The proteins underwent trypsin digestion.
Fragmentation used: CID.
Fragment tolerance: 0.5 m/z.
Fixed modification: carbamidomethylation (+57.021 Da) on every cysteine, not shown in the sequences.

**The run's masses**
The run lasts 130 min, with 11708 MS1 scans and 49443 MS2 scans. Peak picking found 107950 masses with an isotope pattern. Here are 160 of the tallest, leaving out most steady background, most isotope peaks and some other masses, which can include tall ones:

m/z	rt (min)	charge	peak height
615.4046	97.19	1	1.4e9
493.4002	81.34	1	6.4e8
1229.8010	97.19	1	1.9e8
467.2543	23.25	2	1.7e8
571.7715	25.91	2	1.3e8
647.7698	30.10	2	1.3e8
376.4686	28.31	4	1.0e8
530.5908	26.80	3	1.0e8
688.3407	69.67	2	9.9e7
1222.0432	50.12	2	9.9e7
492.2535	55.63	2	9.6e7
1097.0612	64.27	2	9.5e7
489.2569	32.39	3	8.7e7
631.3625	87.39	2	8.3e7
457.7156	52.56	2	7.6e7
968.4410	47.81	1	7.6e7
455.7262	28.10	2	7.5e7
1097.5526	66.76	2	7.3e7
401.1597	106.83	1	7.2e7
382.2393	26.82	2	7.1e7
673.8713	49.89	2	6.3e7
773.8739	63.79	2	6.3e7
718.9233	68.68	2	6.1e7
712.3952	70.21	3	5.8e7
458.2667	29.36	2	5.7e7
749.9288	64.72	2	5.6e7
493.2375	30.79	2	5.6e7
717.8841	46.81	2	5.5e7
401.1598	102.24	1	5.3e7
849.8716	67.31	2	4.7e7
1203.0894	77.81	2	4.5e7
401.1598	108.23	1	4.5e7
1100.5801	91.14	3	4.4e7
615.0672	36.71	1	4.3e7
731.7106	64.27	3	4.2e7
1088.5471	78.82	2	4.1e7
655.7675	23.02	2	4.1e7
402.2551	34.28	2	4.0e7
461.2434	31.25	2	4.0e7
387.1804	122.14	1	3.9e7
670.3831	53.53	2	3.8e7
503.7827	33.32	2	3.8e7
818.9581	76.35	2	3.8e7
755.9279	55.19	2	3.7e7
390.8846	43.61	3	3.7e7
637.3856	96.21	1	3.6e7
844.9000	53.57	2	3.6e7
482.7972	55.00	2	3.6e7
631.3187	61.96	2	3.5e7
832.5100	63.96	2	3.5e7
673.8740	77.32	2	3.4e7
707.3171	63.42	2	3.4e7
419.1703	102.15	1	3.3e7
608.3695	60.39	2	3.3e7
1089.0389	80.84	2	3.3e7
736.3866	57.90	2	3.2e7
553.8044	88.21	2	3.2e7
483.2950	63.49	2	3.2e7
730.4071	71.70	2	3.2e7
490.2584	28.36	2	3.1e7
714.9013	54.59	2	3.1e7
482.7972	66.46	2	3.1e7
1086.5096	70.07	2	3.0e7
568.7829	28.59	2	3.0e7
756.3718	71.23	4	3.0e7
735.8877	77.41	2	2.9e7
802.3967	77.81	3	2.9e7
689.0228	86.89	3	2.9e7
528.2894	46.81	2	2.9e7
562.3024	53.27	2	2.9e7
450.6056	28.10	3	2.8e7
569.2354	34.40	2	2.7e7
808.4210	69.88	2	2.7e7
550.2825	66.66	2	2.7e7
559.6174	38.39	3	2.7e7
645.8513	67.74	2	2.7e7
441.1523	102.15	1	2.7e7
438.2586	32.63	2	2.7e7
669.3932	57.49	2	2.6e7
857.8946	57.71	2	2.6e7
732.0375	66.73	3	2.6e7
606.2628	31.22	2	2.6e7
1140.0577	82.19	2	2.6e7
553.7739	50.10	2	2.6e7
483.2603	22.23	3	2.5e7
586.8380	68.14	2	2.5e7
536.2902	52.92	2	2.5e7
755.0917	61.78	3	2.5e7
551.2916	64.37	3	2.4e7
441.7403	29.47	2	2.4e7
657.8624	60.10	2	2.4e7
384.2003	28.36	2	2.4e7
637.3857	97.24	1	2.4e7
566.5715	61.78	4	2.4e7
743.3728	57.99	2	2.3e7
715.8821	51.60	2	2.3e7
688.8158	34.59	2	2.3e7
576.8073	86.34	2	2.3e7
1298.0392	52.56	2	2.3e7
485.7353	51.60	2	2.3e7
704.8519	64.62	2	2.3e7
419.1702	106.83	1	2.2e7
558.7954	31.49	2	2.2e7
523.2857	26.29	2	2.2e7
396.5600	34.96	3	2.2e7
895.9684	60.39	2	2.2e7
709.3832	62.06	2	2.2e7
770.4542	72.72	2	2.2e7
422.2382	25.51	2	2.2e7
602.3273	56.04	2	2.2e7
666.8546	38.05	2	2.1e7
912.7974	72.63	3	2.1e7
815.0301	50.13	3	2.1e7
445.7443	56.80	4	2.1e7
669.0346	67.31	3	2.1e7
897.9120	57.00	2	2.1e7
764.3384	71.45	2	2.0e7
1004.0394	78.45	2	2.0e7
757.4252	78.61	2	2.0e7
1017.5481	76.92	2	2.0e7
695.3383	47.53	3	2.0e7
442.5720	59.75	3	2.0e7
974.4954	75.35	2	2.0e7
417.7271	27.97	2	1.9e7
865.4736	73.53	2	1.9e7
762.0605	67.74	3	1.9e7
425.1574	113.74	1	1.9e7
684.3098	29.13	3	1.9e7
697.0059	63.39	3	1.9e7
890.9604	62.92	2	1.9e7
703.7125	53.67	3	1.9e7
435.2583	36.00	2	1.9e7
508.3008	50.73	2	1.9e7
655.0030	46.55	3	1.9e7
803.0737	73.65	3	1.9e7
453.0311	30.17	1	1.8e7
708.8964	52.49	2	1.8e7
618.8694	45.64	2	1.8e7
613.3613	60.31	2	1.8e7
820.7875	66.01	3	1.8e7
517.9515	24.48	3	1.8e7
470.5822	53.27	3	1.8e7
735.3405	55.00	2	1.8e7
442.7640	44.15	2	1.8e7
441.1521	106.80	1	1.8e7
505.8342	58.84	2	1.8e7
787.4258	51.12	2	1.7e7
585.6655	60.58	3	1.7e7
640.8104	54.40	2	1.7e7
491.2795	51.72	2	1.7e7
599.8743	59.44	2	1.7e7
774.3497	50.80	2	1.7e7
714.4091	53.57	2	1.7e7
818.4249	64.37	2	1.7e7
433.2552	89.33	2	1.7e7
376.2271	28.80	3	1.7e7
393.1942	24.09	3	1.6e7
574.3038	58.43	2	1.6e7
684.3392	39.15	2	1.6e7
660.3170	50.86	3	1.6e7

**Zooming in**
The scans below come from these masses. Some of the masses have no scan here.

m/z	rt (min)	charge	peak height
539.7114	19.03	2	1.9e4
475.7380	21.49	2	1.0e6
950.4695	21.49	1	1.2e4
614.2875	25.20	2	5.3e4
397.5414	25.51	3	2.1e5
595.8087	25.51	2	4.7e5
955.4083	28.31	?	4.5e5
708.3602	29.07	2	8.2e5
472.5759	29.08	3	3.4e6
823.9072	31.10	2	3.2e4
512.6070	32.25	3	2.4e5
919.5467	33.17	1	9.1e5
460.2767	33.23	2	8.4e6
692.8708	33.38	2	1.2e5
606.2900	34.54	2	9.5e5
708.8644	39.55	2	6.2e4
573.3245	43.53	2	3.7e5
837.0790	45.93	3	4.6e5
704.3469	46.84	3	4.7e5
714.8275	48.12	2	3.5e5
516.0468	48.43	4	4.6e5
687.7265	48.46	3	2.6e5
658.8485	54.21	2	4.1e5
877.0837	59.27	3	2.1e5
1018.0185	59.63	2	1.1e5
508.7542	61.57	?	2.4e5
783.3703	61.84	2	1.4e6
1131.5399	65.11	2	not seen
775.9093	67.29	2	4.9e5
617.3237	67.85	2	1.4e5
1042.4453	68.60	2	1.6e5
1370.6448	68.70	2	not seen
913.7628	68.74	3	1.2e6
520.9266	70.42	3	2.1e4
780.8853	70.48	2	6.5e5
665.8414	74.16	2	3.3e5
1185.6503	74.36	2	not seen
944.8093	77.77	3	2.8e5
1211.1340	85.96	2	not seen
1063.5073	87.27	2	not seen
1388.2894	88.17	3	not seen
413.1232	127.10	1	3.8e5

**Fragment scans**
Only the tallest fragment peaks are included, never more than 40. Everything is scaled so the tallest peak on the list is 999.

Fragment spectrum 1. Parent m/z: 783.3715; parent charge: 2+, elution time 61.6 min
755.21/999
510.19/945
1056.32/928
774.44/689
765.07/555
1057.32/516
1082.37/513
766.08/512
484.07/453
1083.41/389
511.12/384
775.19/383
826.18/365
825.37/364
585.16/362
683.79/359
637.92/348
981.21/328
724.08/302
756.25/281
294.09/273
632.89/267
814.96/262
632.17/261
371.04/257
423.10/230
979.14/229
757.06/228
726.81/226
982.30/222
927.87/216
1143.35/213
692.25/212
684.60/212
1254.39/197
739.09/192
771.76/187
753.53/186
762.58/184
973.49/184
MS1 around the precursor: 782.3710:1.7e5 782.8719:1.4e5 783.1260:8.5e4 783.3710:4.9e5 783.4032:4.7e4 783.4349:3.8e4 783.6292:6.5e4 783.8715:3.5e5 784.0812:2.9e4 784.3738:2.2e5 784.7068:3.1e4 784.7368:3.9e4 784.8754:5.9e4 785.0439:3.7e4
Interpretation: [Acetyl]-AEQLTDDQISEFK, almost certain, 99%
Ions assigned:
294.09 y2
371.04 b3
423.10 y3
484.07 b4
510.19 y4
511.12 y4 M+1
585.16 b5
726.81 y12++
774.44 precursor-H2O++
981.21 y8
982.30 y8 M+1
1056.32 b9
1057.32 b9 M+1
1082.37 y9
1083.41 y9 M+1
1143.35 b10
1254.39 b11-H2O

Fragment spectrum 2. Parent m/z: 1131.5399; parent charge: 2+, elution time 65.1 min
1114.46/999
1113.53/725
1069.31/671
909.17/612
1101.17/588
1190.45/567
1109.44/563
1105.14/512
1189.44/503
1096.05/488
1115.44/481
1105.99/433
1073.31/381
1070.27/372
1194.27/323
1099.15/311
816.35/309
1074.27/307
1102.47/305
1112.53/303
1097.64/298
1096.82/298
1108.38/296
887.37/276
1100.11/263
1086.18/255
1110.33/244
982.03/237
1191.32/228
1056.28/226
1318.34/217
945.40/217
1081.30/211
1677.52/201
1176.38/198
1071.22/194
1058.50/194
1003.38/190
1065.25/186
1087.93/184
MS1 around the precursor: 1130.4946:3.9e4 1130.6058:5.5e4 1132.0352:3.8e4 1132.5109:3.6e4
Interpretation: VNQMIEDNEPFEGEALLDAK, about even, 60%
Ions assigned:
816.35 y8
945.40 y9
1056.28 b9-NH3
1073.31 b9
1074.27 b9 M+1
1189.44 y11
1318.34 y12

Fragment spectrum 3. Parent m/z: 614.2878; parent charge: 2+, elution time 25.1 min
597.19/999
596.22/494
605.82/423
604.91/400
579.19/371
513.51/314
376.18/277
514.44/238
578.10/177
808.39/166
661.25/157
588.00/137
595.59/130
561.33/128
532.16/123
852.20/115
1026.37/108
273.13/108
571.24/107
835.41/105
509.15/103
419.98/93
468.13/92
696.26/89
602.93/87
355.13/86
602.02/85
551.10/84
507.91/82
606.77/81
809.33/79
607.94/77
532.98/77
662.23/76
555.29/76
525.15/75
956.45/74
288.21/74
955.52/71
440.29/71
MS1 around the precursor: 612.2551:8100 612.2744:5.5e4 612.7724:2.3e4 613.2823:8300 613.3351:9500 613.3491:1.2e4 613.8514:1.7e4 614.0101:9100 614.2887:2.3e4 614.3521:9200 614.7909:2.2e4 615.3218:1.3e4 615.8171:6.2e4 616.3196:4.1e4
Interpretation: SNAFM[Oxidation]EGVTQK, almost certain, 99%
Ions assigned:
273.13 b3
376.18 y3
419.98 b4
513.51 y9++
532.16 y5
604.91 precursor-H2O++
661.25 y6
662.23 y6 M+1
696.26 b6
808.39 y7
809.33 y7 M+1
852.20 b8
955.52 y8
1026.37 y9

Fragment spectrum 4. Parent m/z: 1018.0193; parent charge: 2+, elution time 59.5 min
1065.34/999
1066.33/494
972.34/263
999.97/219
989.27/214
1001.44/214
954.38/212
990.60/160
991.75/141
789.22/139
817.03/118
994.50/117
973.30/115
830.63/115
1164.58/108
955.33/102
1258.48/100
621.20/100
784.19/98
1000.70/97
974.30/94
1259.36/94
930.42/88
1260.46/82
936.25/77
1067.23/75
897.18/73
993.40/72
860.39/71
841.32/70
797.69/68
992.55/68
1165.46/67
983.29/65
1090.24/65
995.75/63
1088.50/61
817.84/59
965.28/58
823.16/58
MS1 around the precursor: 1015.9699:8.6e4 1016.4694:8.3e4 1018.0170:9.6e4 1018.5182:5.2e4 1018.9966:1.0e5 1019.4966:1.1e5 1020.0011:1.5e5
Interpretation: AYVTENVGLVEAGCVNLAR, highly likely, 90%
Ions assigned:
789.22 y7
860.39 y8
930.42 b9-NH3
972.34 y9-NH3
973.30 y9-NH3 M+1
989.27 y9
1088.50 y10
1258.48 y12
1259.36 y12 M+1

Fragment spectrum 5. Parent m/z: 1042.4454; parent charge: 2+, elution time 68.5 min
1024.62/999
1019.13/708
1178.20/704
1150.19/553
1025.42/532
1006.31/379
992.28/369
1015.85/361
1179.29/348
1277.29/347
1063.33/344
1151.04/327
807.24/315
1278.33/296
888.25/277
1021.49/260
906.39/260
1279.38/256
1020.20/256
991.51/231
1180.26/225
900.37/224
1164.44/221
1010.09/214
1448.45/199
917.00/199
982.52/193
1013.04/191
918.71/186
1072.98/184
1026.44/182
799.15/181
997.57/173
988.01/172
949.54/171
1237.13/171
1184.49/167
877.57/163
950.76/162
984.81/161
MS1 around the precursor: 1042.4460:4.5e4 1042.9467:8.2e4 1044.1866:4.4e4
Interpretation: DSEGTFGLVDYTNYEDMK, highly likely, 90%
Ions assigned:
799.15 y6
807.24 b8
888.25 b9-H2O
900.37 y7
906.39 b9
984.81 y17++
1021.49 b10
1063.33 y8
1178.20 y9
1179.29 y9 M+1
1184.49 b11
1277.29 y10
1278.33 y10 M+1

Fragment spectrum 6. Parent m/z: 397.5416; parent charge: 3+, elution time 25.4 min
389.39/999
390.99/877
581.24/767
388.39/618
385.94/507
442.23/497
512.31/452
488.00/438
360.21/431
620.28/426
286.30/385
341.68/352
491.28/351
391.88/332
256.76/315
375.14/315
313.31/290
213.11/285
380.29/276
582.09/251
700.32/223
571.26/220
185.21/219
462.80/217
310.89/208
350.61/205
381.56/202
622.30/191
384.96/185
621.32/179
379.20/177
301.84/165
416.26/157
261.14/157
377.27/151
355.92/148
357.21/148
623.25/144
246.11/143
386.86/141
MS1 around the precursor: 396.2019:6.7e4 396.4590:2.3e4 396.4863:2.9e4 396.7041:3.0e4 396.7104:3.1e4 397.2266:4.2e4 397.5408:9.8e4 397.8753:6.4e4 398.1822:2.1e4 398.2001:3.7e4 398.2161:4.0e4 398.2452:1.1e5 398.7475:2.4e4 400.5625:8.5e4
Interpretation: KAEIEEMVNK, almost certain, 99%
Ions assigned:
246.11 y4++
261.14 y2
286.30 b5++
310.89 y5++
350.61 b6++
360.21 y3
375.14 y6++
416.26 b7++
442.23 b4
491.28 y4
571.26 b5
620.28 y5
621.32 y5 M+1
700.32 b6

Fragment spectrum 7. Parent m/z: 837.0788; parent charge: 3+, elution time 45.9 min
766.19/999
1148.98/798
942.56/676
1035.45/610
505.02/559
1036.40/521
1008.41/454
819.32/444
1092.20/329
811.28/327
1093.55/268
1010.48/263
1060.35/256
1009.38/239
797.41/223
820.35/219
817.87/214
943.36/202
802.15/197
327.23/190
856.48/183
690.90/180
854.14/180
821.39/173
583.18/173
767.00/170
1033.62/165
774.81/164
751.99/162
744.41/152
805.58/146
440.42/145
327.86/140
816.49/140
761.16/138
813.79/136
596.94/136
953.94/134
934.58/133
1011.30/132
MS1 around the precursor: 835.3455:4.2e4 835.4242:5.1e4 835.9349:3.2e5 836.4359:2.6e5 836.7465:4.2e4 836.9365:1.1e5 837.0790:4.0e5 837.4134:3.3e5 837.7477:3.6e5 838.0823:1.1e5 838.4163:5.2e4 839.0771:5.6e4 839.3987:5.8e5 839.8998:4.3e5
Interpretation: NVIIWGN[Deamidated]HSSTQYPDVNHATVR, about even, 50%; or NVIIWGNHSSTQYPDVN[Deamidated]HATVR, less likely, 30%; or NVIIWGNHSSTQ[Deamidated]YPDVNHATVR, less likely, 10%
The fragments leave the site open.
Ions assigned for the first candidate:
327.23 b3
505.02 y9++
583.18 y5
596.94 b11-H2O++
690.90 y18+++
744.41 y13++
766.19 y20+++
856.48 y15++
942.56 y17++
1008.41 y9
1009.38 y9 M+1
1035.45 y18++
1092.20 y19++
1148.98 y20++

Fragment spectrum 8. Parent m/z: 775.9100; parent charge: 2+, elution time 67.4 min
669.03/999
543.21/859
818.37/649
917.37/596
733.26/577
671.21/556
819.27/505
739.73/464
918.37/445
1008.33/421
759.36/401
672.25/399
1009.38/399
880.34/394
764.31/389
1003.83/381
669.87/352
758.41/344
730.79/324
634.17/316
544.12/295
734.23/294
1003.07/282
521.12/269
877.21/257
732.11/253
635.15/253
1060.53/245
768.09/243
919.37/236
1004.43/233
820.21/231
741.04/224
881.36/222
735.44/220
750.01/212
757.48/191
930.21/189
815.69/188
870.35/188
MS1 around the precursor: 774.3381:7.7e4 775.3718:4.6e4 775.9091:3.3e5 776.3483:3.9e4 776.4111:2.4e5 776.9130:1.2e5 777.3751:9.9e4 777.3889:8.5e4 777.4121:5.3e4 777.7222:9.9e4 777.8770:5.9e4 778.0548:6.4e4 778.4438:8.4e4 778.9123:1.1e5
Interpretation: IDEYIVFQPLDAK, highly likely, 90%
Ions assigned:
521.12 b4
543.21 y5
544.12 y5 M+1
634.17 b5
671.21 y6
733.26 b6
734.23 b6 M+1
818.37 y7
880.34 b7
881.36 b7 M+1
917.37 y8
918.37 y8 M+1
1008.33 b8

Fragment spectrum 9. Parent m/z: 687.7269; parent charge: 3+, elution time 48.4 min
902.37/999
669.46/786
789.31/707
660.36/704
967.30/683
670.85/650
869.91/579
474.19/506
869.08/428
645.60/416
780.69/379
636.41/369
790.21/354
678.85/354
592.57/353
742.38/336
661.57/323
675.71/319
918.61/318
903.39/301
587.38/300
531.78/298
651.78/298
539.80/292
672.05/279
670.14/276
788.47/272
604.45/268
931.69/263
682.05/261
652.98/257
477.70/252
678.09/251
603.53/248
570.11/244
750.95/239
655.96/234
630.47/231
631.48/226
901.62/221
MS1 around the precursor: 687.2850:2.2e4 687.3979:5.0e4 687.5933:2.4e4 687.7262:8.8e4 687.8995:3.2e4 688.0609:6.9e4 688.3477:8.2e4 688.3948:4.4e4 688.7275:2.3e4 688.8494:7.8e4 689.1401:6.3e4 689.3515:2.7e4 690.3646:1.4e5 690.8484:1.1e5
Interpretation: KPVASICHGQQILAAAGVLK, highly likely, 90%
Ions assigned:
539.80 b10++
660.36 b12++
682.05 precursor-H2O+++
742.38 y8
869.08 y17++
901.62 b18++
918.61 y18++
967.30 y19++

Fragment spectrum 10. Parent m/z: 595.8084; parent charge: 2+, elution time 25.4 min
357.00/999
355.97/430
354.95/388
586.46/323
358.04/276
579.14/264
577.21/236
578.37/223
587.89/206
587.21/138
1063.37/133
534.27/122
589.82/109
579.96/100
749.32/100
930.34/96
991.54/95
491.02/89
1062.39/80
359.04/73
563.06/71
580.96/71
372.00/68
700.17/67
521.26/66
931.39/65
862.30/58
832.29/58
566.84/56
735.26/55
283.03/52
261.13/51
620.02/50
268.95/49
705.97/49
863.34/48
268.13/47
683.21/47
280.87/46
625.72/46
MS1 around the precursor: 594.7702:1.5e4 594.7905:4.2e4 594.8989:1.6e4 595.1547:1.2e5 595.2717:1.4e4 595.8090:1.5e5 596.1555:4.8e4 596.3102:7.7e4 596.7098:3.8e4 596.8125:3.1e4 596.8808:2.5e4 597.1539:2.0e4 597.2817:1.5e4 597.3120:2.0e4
Same neutral mass as scan 6, in a different charge state and at about the same time. The peaks in common include that scan's b6, y2, y4 and y5.
Interpretation: KAEIEEMVNK, almost certain, 99%
Ions assigned:
261.13 y2
491.02 y4
586.46 precursor-H2O++
620.02 y5
683.21 b6-NH3
700.17 b6
749.32 y6
862.30 y7
930.34 b8
931.39 b8 M+1
991.54 y8
1062.39 y9

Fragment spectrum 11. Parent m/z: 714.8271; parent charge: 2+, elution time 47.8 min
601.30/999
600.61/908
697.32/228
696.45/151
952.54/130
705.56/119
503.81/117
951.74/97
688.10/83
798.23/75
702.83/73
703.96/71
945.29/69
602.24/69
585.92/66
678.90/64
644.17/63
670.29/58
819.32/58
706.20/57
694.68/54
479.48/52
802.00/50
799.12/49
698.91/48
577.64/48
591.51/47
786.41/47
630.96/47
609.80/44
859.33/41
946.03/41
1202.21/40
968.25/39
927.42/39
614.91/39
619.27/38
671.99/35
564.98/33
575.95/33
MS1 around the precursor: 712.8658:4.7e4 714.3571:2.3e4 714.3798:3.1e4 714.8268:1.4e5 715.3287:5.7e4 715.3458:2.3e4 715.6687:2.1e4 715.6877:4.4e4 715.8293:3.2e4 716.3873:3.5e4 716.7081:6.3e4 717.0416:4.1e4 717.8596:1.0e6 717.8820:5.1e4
Interpretation: EVPASFGFDTACK, highly likely, 90%
Ions assigned:
600.61 y11++
670.29 b7-H2O
688.10 b7
705.56 precursor-H2O++
798.23 y7
799.12 y7 M+1
927.42 y8-H2O
945.29 y8

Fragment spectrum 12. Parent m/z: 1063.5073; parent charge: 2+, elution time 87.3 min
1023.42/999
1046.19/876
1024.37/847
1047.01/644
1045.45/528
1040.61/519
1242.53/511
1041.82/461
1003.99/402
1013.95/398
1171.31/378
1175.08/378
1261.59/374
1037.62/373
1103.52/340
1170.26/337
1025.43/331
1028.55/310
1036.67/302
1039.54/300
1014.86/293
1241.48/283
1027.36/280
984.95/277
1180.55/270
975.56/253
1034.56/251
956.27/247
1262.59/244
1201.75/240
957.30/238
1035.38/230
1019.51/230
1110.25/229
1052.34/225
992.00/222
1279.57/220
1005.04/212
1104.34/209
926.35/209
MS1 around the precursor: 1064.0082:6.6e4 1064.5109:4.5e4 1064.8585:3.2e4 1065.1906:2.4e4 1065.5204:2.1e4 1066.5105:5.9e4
Interpretation: VMFSTDGFAFPEAFYIGAR, highly likely, 90%
Ions assigned:
926.35 y8
956.27 b9
1013.95 y18++
1023.42 y9
1103.52 b10
1104.34 b10 M+1
1170.26 y10
1241.48 y11

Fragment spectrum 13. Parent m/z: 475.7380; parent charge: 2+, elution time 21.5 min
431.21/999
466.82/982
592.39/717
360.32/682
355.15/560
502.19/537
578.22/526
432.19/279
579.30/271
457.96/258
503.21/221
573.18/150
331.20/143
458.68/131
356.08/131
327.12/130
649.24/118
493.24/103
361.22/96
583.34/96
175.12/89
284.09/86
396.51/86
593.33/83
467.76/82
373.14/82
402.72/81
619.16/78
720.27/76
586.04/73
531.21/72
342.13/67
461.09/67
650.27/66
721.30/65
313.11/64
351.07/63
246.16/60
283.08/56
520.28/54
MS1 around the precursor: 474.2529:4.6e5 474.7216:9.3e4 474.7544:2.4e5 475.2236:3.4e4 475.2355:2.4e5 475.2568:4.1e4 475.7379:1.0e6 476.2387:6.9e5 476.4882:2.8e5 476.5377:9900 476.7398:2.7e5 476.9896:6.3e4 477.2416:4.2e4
Interpretation: ETAAFANAR, almost certain, 99%
Ions assigned:
175.12 y1
246.16 y2
284.09 b3-H2O
342.13 y3-H2O
355.15 b4-H2O
356.08 b4-H2O M+1
360.32 y3
361.22 y3 M+1
373.14 b4
431.21 y4
432.19 y4 M+1
466.82 precursor-H2O++
502.19 b5-H2O
503.21 b5-H2O M+1
520.28 b5
573.18 b6-H2O
578.22 y5
649.24 y6
650.27 y6 M+1
720.27 y7

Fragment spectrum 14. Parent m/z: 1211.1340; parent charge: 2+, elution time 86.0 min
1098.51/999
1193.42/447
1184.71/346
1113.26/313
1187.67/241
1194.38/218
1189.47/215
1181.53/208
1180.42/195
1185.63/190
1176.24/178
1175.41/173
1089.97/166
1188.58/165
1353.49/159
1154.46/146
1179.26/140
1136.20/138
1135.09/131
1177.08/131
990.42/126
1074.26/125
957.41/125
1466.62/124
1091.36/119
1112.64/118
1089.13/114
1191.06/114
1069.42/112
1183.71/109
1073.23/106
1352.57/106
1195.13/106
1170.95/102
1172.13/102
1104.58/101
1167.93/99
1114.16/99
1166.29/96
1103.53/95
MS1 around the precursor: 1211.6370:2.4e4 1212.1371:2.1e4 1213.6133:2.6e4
Interpretation: IIPTDSSEILFNTSTGLIEGWK, about even, 60%
Ions assigned:
990.42 y9
1069.42 b10
1098.51 y20++
1352.57 y12

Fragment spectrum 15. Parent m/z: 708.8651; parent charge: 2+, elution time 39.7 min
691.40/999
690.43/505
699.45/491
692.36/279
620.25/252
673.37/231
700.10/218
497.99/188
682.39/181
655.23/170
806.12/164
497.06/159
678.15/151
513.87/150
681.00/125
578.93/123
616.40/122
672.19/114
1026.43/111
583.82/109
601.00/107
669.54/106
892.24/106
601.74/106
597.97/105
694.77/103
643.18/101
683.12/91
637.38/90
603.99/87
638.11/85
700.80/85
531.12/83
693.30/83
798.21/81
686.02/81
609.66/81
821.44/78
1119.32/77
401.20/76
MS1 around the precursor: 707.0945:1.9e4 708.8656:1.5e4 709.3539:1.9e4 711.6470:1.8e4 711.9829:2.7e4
Interpretation: VLLAEAEAADSEAK, about even, 45%; or PVYHTQASASSLR, less likely, 10%
More than one peptide fits the precursor and some of the fragments.
Ions assigned for the first candidate:
620.25 y6
673.37 y7-H2O
691.40 y7
692.36 y7 M+1
699.45 precursor-H2O++

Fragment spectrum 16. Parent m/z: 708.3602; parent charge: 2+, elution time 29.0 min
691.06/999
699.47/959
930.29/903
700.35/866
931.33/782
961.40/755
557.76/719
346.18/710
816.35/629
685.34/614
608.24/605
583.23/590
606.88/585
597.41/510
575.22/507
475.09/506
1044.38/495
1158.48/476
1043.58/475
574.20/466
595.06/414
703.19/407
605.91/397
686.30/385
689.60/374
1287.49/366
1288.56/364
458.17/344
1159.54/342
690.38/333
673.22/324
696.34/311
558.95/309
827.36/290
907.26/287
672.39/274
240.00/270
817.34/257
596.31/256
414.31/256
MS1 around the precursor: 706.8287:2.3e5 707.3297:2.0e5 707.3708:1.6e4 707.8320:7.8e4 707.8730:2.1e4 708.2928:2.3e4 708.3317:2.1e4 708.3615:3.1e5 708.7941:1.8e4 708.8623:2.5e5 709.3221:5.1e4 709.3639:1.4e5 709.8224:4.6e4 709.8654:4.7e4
Interpretation: KEDINIEVEGNR, almost certain, 99%
Ions assigned:
240.00 b2-H2O
346.18 y3
475.09 y4
574.20 y5
583.23 b5-NH3
699.47 precursor-H2O++
703.19 y6
816.35 y7
817.34 y7 M+1
930.29 y8
1043.58 y9
1158.48 y10
1159.54 y10 M+1
1287.49 y11
1288.56 y11 M+1

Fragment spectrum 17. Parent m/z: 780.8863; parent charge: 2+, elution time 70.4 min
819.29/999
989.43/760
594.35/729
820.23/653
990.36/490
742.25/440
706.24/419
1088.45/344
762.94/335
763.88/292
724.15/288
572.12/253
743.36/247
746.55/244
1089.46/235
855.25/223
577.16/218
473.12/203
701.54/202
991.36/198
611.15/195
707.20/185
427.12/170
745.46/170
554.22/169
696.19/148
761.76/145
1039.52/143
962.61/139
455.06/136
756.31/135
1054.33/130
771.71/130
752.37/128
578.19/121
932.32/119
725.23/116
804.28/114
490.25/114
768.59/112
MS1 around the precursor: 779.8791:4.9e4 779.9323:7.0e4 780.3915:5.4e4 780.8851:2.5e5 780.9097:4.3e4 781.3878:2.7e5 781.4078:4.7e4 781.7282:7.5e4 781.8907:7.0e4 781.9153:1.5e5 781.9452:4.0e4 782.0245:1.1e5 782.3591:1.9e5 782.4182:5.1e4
Interpretation: EDDIVGILESDDIK, almost certain, 99%
Ions assigned:
455.06 b4-H2O
473.12 b4
490.25 y4
554.22 b5-H2O
572.12 b5
577.16 y5
611.15 b6-H2O
706.24 y6
707.20 y6 M+1
724.15 b7-H2O
725.23 b7-H2O M+1
742.25 b7
743.36 b7 M+1
771.71 precursor-H2O++
819.29 y7
820.23 y7 M+1
855.25 b8
932.32 y8
989.43 y9
990.36 y9 M+1
1088.45 y10
1089.46 y10 M+1

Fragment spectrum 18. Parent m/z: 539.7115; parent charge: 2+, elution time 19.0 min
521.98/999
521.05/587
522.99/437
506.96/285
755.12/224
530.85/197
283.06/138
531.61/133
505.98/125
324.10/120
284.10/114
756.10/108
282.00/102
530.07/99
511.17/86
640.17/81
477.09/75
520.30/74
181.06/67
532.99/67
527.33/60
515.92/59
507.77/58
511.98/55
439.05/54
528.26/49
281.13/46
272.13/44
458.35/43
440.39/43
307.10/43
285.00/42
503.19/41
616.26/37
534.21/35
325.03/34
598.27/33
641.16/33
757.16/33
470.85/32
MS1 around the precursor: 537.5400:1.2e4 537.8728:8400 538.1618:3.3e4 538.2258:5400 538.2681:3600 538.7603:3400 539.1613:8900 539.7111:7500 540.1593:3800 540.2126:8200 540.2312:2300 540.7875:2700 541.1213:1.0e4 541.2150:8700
Interpretation: YCDYTNDK, highly likely, 90%
Ions assigned:
324.10 b2
439.05 b3
477.09 y4
530.85 precursor-H2O++
640.17 y5
641.16 y5 M+1
755.12 y6
756.10 y6 M+1

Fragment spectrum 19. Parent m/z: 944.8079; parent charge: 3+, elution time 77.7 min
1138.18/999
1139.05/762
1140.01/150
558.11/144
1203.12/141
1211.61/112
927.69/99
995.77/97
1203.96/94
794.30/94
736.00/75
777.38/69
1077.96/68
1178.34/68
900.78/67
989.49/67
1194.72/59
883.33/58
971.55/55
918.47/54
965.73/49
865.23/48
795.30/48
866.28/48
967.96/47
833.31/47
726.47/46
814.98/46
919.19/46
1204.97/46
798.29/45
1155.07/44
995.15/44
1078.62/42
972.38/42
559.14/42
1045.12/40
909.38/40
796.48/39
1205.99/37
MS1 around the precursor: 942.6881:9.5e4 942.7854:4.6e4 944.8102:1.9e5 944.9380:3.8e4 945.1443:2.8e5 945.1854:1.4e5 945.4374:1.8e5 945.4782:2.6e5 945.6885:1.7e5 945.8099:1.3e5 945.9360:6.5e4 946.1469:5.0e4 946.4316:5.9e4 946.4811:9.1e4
Interpretation: GEEEIPDGAVAVLTPDMPDVLSHVSVR, highly likely, 90%
Ions assigned:
558.11 b5
559.14 b5 M+1
726.47 y13++
918.47 y17++
967.96 y18++
1138.18 y22++
1194.72 y23++

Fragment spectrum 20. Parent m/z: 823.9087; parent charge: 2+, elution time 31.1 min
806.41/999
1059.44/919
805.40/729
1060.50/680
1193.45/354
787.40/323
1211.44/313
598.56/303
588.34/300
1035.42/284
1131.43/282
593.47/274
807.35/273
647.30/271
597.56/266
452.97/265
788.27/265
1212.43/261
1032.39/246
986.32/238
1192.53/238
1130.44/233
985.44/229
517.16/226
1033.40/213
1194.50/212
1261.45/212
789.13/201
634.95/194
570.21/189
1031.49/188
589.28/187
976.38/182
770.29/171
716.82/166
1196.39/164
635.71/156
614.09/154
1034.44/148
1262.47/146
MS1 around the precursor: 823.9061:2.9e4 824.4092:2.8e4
Interpretation: SQAVMAPVSEPTSTNK, more likely than not, 70%
Ions assigned:
517.16 b5
570.21 b6-H2O
588.34 b6
647.30 y6
1059.44 y10
1060.50 y10 M+1
1130.44 y11
1261.45 y12
1262.47 y12 M+1

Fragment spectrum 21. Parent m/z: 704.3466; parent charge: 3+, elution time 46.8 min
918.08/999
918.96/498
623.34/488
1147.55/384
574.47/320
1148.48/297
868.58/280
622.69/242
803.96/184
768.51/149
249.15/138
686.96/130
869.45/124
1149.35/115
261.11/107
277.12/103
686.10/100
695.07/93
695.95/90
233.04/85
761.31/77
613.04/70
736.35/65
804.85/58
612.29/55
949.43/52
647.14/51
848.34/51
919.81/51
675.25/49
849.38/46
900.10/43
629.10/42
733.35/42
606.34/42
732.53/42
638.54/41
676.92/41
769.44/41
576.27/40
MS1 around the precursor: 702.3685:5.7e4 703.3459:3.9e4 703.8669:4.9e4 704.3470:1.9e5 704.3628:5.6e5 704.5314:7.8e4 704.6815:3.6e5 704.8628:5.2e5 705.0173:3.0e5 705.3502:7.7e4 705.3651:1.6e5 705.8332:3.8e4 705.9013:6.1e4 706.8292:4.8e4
Interpretation: YIVEAANHPTDPDADEILK, highly likely, 90%
Ions assigned:
249.15 a2
277.12 b2
576.27 b5
606.34 b11++
647.14 b6
761.31 b7
768.51 y14++
803.96 y15++
868.58 y16++
918.08 y17++

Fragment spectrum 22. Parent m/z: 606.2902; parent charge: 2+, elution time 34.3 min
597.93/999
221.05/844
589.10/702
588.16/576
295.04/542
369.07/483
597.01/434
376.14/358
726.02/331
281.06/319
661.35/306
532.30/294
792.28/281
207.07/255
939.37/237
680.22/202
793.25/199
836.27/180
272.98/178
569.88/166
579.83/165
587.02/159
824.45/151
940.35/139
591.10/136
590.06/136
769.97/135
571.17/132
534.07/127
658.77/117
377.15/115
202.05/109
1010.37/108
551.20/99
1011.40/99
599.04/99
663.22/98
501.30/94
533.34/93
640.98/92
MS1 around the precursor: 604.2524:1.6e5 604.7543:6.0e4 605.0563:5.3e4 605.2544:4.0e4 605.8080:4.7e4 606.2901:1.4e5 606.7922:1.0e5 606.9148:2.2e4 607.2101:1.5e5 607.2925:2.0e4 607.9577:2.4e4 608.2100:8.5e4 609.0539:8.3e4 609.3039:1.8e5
Relative to scan 3, this peptide measures about 16.00 Da lighter. The peaks in common include that scan's b3, y3, y5 and y6. Moved by the same mass: that scan's b6 to 680.22, b8 to 836.27, y7 to 792.28, y8 to 939.37, y9 to 1010.37.
Interpretation: SNAFMEGVTQK, almost certain, 99%
Ions assigned:
202.05 b2
272.98 b3
376.14 y3
377.15 y3 M+1
532.30 y5
533.34 y5 M+1
534.07 b5-NH3
551.20 b5
597.01 precursor-H2O++
661.35 y6
663.22 b6-NH3
680.22 b6
792.28 y7
836.27 b8
939.37 y8
940.35 y8 M+1
1010.37 y9

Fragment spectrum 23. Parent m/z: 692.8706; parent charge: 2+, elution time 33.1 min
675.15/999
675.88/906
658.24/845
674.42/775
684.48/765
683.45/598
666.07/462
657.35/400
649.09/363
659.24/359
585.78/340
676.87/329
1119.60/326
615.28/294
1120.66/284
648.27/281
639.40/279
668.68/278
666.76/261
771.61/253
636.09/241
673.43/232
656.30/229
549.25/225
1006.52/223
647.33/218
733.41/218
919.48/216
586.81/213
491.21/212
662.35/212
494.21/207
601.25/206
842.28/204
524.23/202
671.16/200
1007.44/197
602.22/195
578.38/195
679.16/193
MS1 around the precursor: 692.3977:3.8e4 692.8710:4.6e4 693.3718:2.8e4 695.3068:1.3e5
Interpretation: HQIVALAEQGYR, almost certain, 99%
Ions assigned:
549.25 b5
662.35 b6
683.45 precursor-H2O++
733.41 b7
1006.52 y9
1119.60 y10
1120.66 y10 M+1

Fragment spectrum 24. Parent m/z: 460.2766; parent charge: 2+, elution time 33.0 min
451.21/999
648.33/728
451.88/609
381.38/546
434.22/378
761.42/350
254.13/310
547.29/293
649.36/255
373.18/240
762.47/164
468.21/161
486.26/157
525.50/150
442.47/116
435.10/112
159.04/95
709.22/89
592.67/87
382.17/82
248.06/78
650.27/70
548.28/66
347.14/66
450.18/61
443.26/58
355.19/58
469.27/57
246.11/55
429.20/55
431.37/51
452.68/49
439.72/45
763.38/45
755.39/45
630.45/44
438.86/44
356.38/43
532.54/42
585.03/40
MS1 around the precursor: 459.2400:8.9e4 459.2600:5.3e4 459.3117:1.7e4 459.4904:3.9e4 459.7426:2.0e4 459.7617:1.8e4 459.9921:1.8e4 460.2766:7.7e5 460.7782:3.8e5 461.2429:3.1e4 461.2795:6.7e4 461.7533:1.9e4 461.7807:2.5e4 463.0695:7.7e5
Interpretation: GTITLSVTK, almost certain, 99%
Ions assigned:
159.04 b2
248.06 y2
254.13 b3-H2O
347.14 y3
355.19 b4-H2O
373.18 b4
381.38 y7++
434.22 y4
435.10 y4 M+1
451.21 precursor-H2O++
468.21 b5-H2O
469.27 b5-H2O M+1
486.26 b5
547.29 y5
548.28 y5 M+1
630.45 y6-H2O
648.33 y6
649.36 y6 M+1
755.39 b8-H2O
761.42 y7
762.47 y7 M+1

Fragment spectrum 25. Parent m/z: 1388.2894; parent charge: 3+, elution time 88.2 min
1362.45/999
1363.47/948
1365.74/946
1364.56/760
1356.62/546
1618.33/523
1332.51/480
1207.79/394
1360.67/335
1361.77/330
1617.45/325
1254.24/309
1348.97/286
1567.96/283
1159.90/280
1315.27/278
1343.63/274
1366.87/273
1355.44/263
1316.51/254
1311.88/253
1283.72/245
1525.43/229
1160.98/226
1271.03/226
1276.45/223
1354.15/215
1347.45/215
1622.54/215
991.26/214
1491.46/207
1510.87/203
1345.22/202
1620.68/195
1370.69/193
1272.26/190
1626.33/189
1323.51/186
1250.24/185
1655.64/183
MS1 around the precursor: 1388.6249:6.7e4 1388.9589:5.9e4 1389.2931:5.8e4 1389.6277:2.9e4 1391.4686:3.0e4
Interpretation: GVFSMYDIDNDGAIRPADVEDLFSTAPDCPWNEGPYK at M+1, about even, 50%; or GVFSMYDIDNDGAIRPADVEDLFSTAPDCPWN[Deamidated]EGPYK, less likely, 5%
A deamidated peptide is hard to tell from a heavier isotope of the unmodified one.
Ions assigned for the first candidate:
1271.03 b23++
1332.51 y23++
1362.45 y11
1363.47 y11 M+1
1510.87 y27++
1567.96 y28++
1626.33 b30-H2O++

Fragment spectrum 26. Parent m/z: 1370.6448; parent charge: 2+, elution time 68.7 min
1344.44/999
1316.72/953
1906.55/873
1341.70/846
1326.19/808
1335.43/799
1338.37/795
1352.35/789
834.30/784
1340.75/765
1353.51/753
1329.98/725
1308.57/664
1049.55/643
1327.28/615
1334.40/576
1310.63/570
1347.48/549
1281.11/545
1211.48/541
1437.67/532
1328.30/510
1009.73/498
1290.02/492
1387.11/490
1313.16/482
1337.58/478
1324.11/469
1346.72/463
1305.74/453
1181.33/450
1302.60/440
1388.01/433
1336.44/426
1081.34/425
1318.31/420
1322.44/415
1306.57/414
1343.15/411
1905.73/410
Interpretation: unknown

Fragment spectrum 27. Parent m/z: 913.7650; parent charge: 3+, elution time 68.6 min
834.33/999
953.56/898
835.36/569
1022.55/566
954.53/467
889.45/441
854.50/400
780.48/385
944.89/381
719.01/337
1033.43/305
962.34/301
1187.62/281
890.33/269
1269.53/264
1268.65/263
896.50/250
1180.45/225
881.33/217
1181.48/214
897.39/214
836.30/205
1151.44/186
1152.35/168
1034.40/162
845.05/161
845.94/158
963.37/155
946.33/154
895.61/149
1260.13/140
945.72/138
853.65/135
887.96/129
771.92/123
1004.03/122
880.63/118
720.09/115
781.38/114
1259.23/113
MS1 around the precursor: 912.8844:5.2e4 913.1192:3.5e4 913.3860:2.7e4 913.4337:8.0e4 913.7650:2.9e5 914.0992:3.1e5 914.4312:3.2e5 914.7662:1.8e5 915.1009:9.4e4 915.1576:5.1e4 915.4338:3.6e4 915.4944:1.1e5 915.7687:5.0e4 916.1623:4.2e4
Interpretation: GEVVSNHDELMSNFFAQPDALAYGK, highly likely, 90%
Ions assigned:
719.01 y19+++
780.48 b14++
834.33 y8
835.36 y8 M+1
853.65 b15++
889.45 b16++
953.56 b17++
962.34 y9
963.37 y9 M+1
1033.43 y10
1034.40 y10 M+1
1151.44 b21++
1180.45 y11

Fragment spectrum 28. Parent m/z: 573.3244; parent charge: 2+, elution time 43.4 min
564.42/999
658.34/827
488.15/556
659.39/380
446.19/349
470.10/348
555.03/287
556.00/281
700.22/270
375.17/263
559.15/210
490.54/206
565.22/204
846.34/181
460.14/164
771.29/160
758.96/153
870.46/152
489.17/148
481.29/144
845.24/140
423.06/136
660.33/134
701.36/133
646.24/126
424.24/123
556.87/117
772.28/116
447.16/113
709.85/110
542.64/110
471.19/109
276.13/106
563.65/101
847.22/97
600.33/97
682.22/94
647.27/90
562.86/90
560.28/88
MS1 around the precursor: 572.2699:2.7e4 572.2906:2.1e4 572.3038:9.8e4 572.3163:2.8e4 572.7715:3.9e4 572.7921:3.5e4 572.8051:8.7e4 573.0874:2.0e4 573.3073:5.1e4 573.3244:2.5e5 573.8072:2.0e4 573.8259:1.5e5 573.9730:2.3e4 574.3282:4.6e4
Interpretation: GTDTIVLAVEK, almost certain, 99%
Ions assigned:
276.13 y2
375.17 y3 or b4
446.19 y4
447.16 y4 M+1
470.10 b5-H2O
471.19 b5-H2O M+1
488.15 b5
489.17 b5 M+1
559.15 y5
560.28 y5 M+1
564.42 precursor-H2O++
658.34 y6
659.39 y6 M+1
682.22 b7-H2O
700.22 b7
701.36 b7 M+1
771.29 b8 or y7
870.46 b9

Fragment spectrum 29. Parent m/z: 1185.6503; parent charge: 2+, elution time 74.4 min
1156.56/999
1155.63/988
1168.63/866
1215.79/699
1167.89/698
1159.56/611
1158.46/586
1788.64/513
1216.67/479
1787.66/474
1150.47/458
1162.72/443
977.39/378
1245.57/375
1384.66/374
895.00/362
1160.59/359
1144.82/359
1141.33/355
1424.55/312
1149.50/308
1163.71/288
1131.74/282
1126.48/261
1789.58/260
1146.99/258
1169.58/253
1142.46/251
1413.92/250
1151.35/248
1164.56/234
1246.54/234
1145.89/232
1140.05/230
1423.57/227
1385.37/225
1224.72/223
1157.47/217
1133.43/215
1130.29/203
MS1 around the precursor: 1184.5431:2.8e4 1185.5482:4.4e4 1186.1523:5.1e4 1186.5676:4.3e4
Interpretation: GVSLLLPTDVVIADKFAPDANSK, less likely, 15%; or TLKEIRTDVCPALSIQQLER, less likely, 10%
More than one peptide fits the precursor and some of the fragments.
Ions assigned for the first candidate:
977.39 y9
1787.66 y17
1788.64 y17 M+1

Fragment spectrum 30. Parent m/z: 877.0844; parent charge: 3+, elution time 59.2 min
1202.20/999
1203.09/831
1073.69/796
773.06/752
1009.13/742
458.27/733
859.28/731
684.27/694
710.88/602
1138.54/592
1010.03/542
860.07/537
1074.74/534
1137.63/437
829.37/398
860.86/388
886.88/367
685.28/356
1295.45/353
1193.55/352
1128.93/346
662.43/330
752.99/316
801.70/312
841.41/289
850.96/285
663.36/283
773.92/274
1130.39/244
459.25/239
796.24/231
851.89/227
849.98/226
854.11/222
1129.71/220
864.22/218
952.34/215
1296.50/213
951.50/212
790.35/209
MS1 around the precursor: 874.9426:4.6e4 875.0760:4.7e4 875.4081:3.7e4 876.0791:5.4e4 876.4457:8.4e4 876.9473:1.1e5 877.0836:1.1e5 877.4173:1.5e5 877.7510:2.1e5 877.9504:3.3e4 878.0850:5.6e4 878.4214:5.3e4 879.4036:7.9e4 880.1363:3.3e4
Interpretation: LLEQEDEDLGYDAAKGEYVNMVK, almost certain, 99%
Ions assigned:
710.88 b12++
773.06 y14++
801.70 y21+++
829.37 y15++
886.88 y16++
951.50 y17++
1009.13 y18++
1073.69 y19++
1137.63 y20++
1138.54 y10
1202.20 y21++

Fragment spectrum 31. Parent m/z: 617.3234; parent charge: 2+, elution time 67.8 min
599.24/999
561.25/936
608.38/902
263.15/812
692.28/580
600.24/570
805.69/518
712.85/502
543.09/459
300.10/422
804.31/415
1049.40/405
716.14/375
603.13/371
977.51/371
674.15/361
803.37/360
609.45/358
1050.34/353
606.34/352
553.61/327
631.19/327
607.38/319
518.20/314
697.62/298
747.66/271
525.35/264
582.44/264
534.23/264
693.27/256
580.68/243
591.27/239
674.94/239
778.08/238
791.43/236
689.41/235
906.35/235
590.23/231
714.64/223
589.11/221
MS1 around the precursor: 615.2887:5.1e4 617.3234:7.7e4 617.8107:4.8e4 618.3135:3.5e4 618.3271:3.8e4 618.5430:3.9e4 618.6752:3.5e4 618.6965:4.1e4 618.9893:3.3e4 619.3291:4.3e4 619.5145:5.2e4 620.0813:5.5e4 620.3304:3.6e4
Interpretation: ALDMSLDDIIK, almost certain, 99%
Ions assigned:
300.10 b3
518.20 b5
525.35 y9++
603.13 y5
608.38 precursor-H2O++
631.19 b6
716.14 y6
803.37 y7
1049.40 y9

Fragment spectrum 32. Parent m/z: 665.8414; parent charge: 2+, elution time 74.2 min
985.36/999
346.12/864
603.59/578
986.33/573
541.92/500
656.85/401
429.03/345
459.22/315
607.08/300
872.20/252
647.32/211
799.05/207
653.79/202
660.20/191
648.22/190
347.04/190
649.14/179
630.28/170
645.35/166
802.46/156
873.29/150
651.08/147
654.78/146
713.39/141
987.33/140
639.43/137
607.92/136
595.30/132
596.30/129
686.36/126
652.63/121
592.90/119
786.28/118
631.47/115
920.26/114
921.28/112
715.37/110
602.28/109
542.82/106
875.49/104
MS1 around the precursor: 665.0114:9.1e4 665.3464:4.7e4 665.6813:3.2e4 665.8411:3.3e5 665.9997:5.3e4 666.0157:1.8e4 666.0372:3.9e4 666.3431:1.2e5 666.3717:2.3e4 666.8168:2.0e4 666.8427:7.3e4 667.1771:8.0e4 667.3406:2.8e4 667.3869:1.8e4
Interpretation: VVIVDCGELPMV, highly likely, 90%
Ions assigned:
346.12 y3
459.22 y4
645.35 y6
656.85 precursor-H2O++
686.36 b6
872.20 b8
873.29 b8 M+1
920.26 y8
985.36 b9
986.33 b9 M+1

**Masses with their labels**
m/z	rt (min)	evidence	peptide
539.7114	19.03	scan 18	YCDYTNDK
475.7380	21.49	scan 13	ETAAFANAR
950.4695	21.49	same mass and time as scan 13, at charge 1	ETAAFANAR
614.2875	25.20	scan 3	SNAFM[Oxidation]EGVTQK
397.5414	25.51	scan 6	KAEIEEMVNK
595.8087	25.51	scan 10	KAEIEEMVNK
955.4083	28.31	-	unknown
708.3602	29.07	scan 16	KEDINIEVEGNR
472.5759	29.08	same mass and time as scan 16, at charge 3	KEDINIEVEGNR
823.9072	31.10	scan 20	SQAVMAPVSEPTSTNK (uncertain)
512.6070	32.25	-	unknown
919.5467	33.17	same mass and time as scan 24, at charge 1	GTITLSVTK
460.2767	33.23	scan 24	GTITLSVTK
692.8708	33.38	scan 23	HQIVALAEQGYR
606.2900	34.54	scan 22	SNAFMEGVTQK
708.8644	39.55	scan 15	VLLAEAEAADSEAK (only a guess)
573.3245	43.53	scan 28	GTDTIVLAVEK
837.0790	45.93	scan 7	NVIIWGN[Deamidated]HSSTQYPDVNHATVR (site uncertain)
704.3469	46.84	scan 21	YIVEAANHPTDPDADEILK
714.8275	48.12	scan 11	EVPASFGFDTACK
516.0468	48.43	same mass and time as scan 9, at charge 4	KPVASICHGQQILAAAGVLK
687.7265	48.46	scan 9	KPVASICHGQQILAAAGVLK
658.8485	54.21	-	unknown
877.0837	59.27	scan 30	LLEQEDEDLGYDAAKGEYVNMVK
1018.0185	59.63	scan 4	AYVTENVGLVEAGCVNLAR
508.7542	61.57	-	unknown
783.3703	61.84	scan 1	[Acetyl]-AEQLTDDQISEFK
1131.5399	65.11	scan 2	VNQMIEDNEPFEGEALLDAK (uncertain)
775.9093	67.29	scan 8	IDEYIVFQPLDAK
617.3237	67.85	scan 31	ALDMSLDDIIK
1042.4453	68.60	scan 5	DSEGTFGLVDYTNYEDMK
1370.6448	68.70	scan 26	unknown
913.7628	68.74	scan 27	GEVVSNHDELMSNFFAQPDALAYGK
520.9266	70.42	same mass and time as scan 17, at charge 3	EDDIVGILESDDIK
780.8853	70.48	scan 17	EDDIVGILESDDIK
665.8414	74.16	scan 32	VVIVDCGELPMV
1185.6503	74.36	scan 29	GVSLLLPTDVVIADKFAPDANSK (only a guess)
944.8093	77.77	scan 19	GEEEIPDGAVAVLTPDMPDVLSHVSVR
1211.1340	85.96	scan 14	IIPTDSSEILFNTSTGLIEGWK (uncertain)
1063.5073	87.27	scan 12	VMFSTDGFAFPEAFYIGAR
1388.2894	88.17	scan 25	GVFSMYDIDNDGAIRPADVEDLFSTAPDCPWNEGPYK at M+1 (uncertain)
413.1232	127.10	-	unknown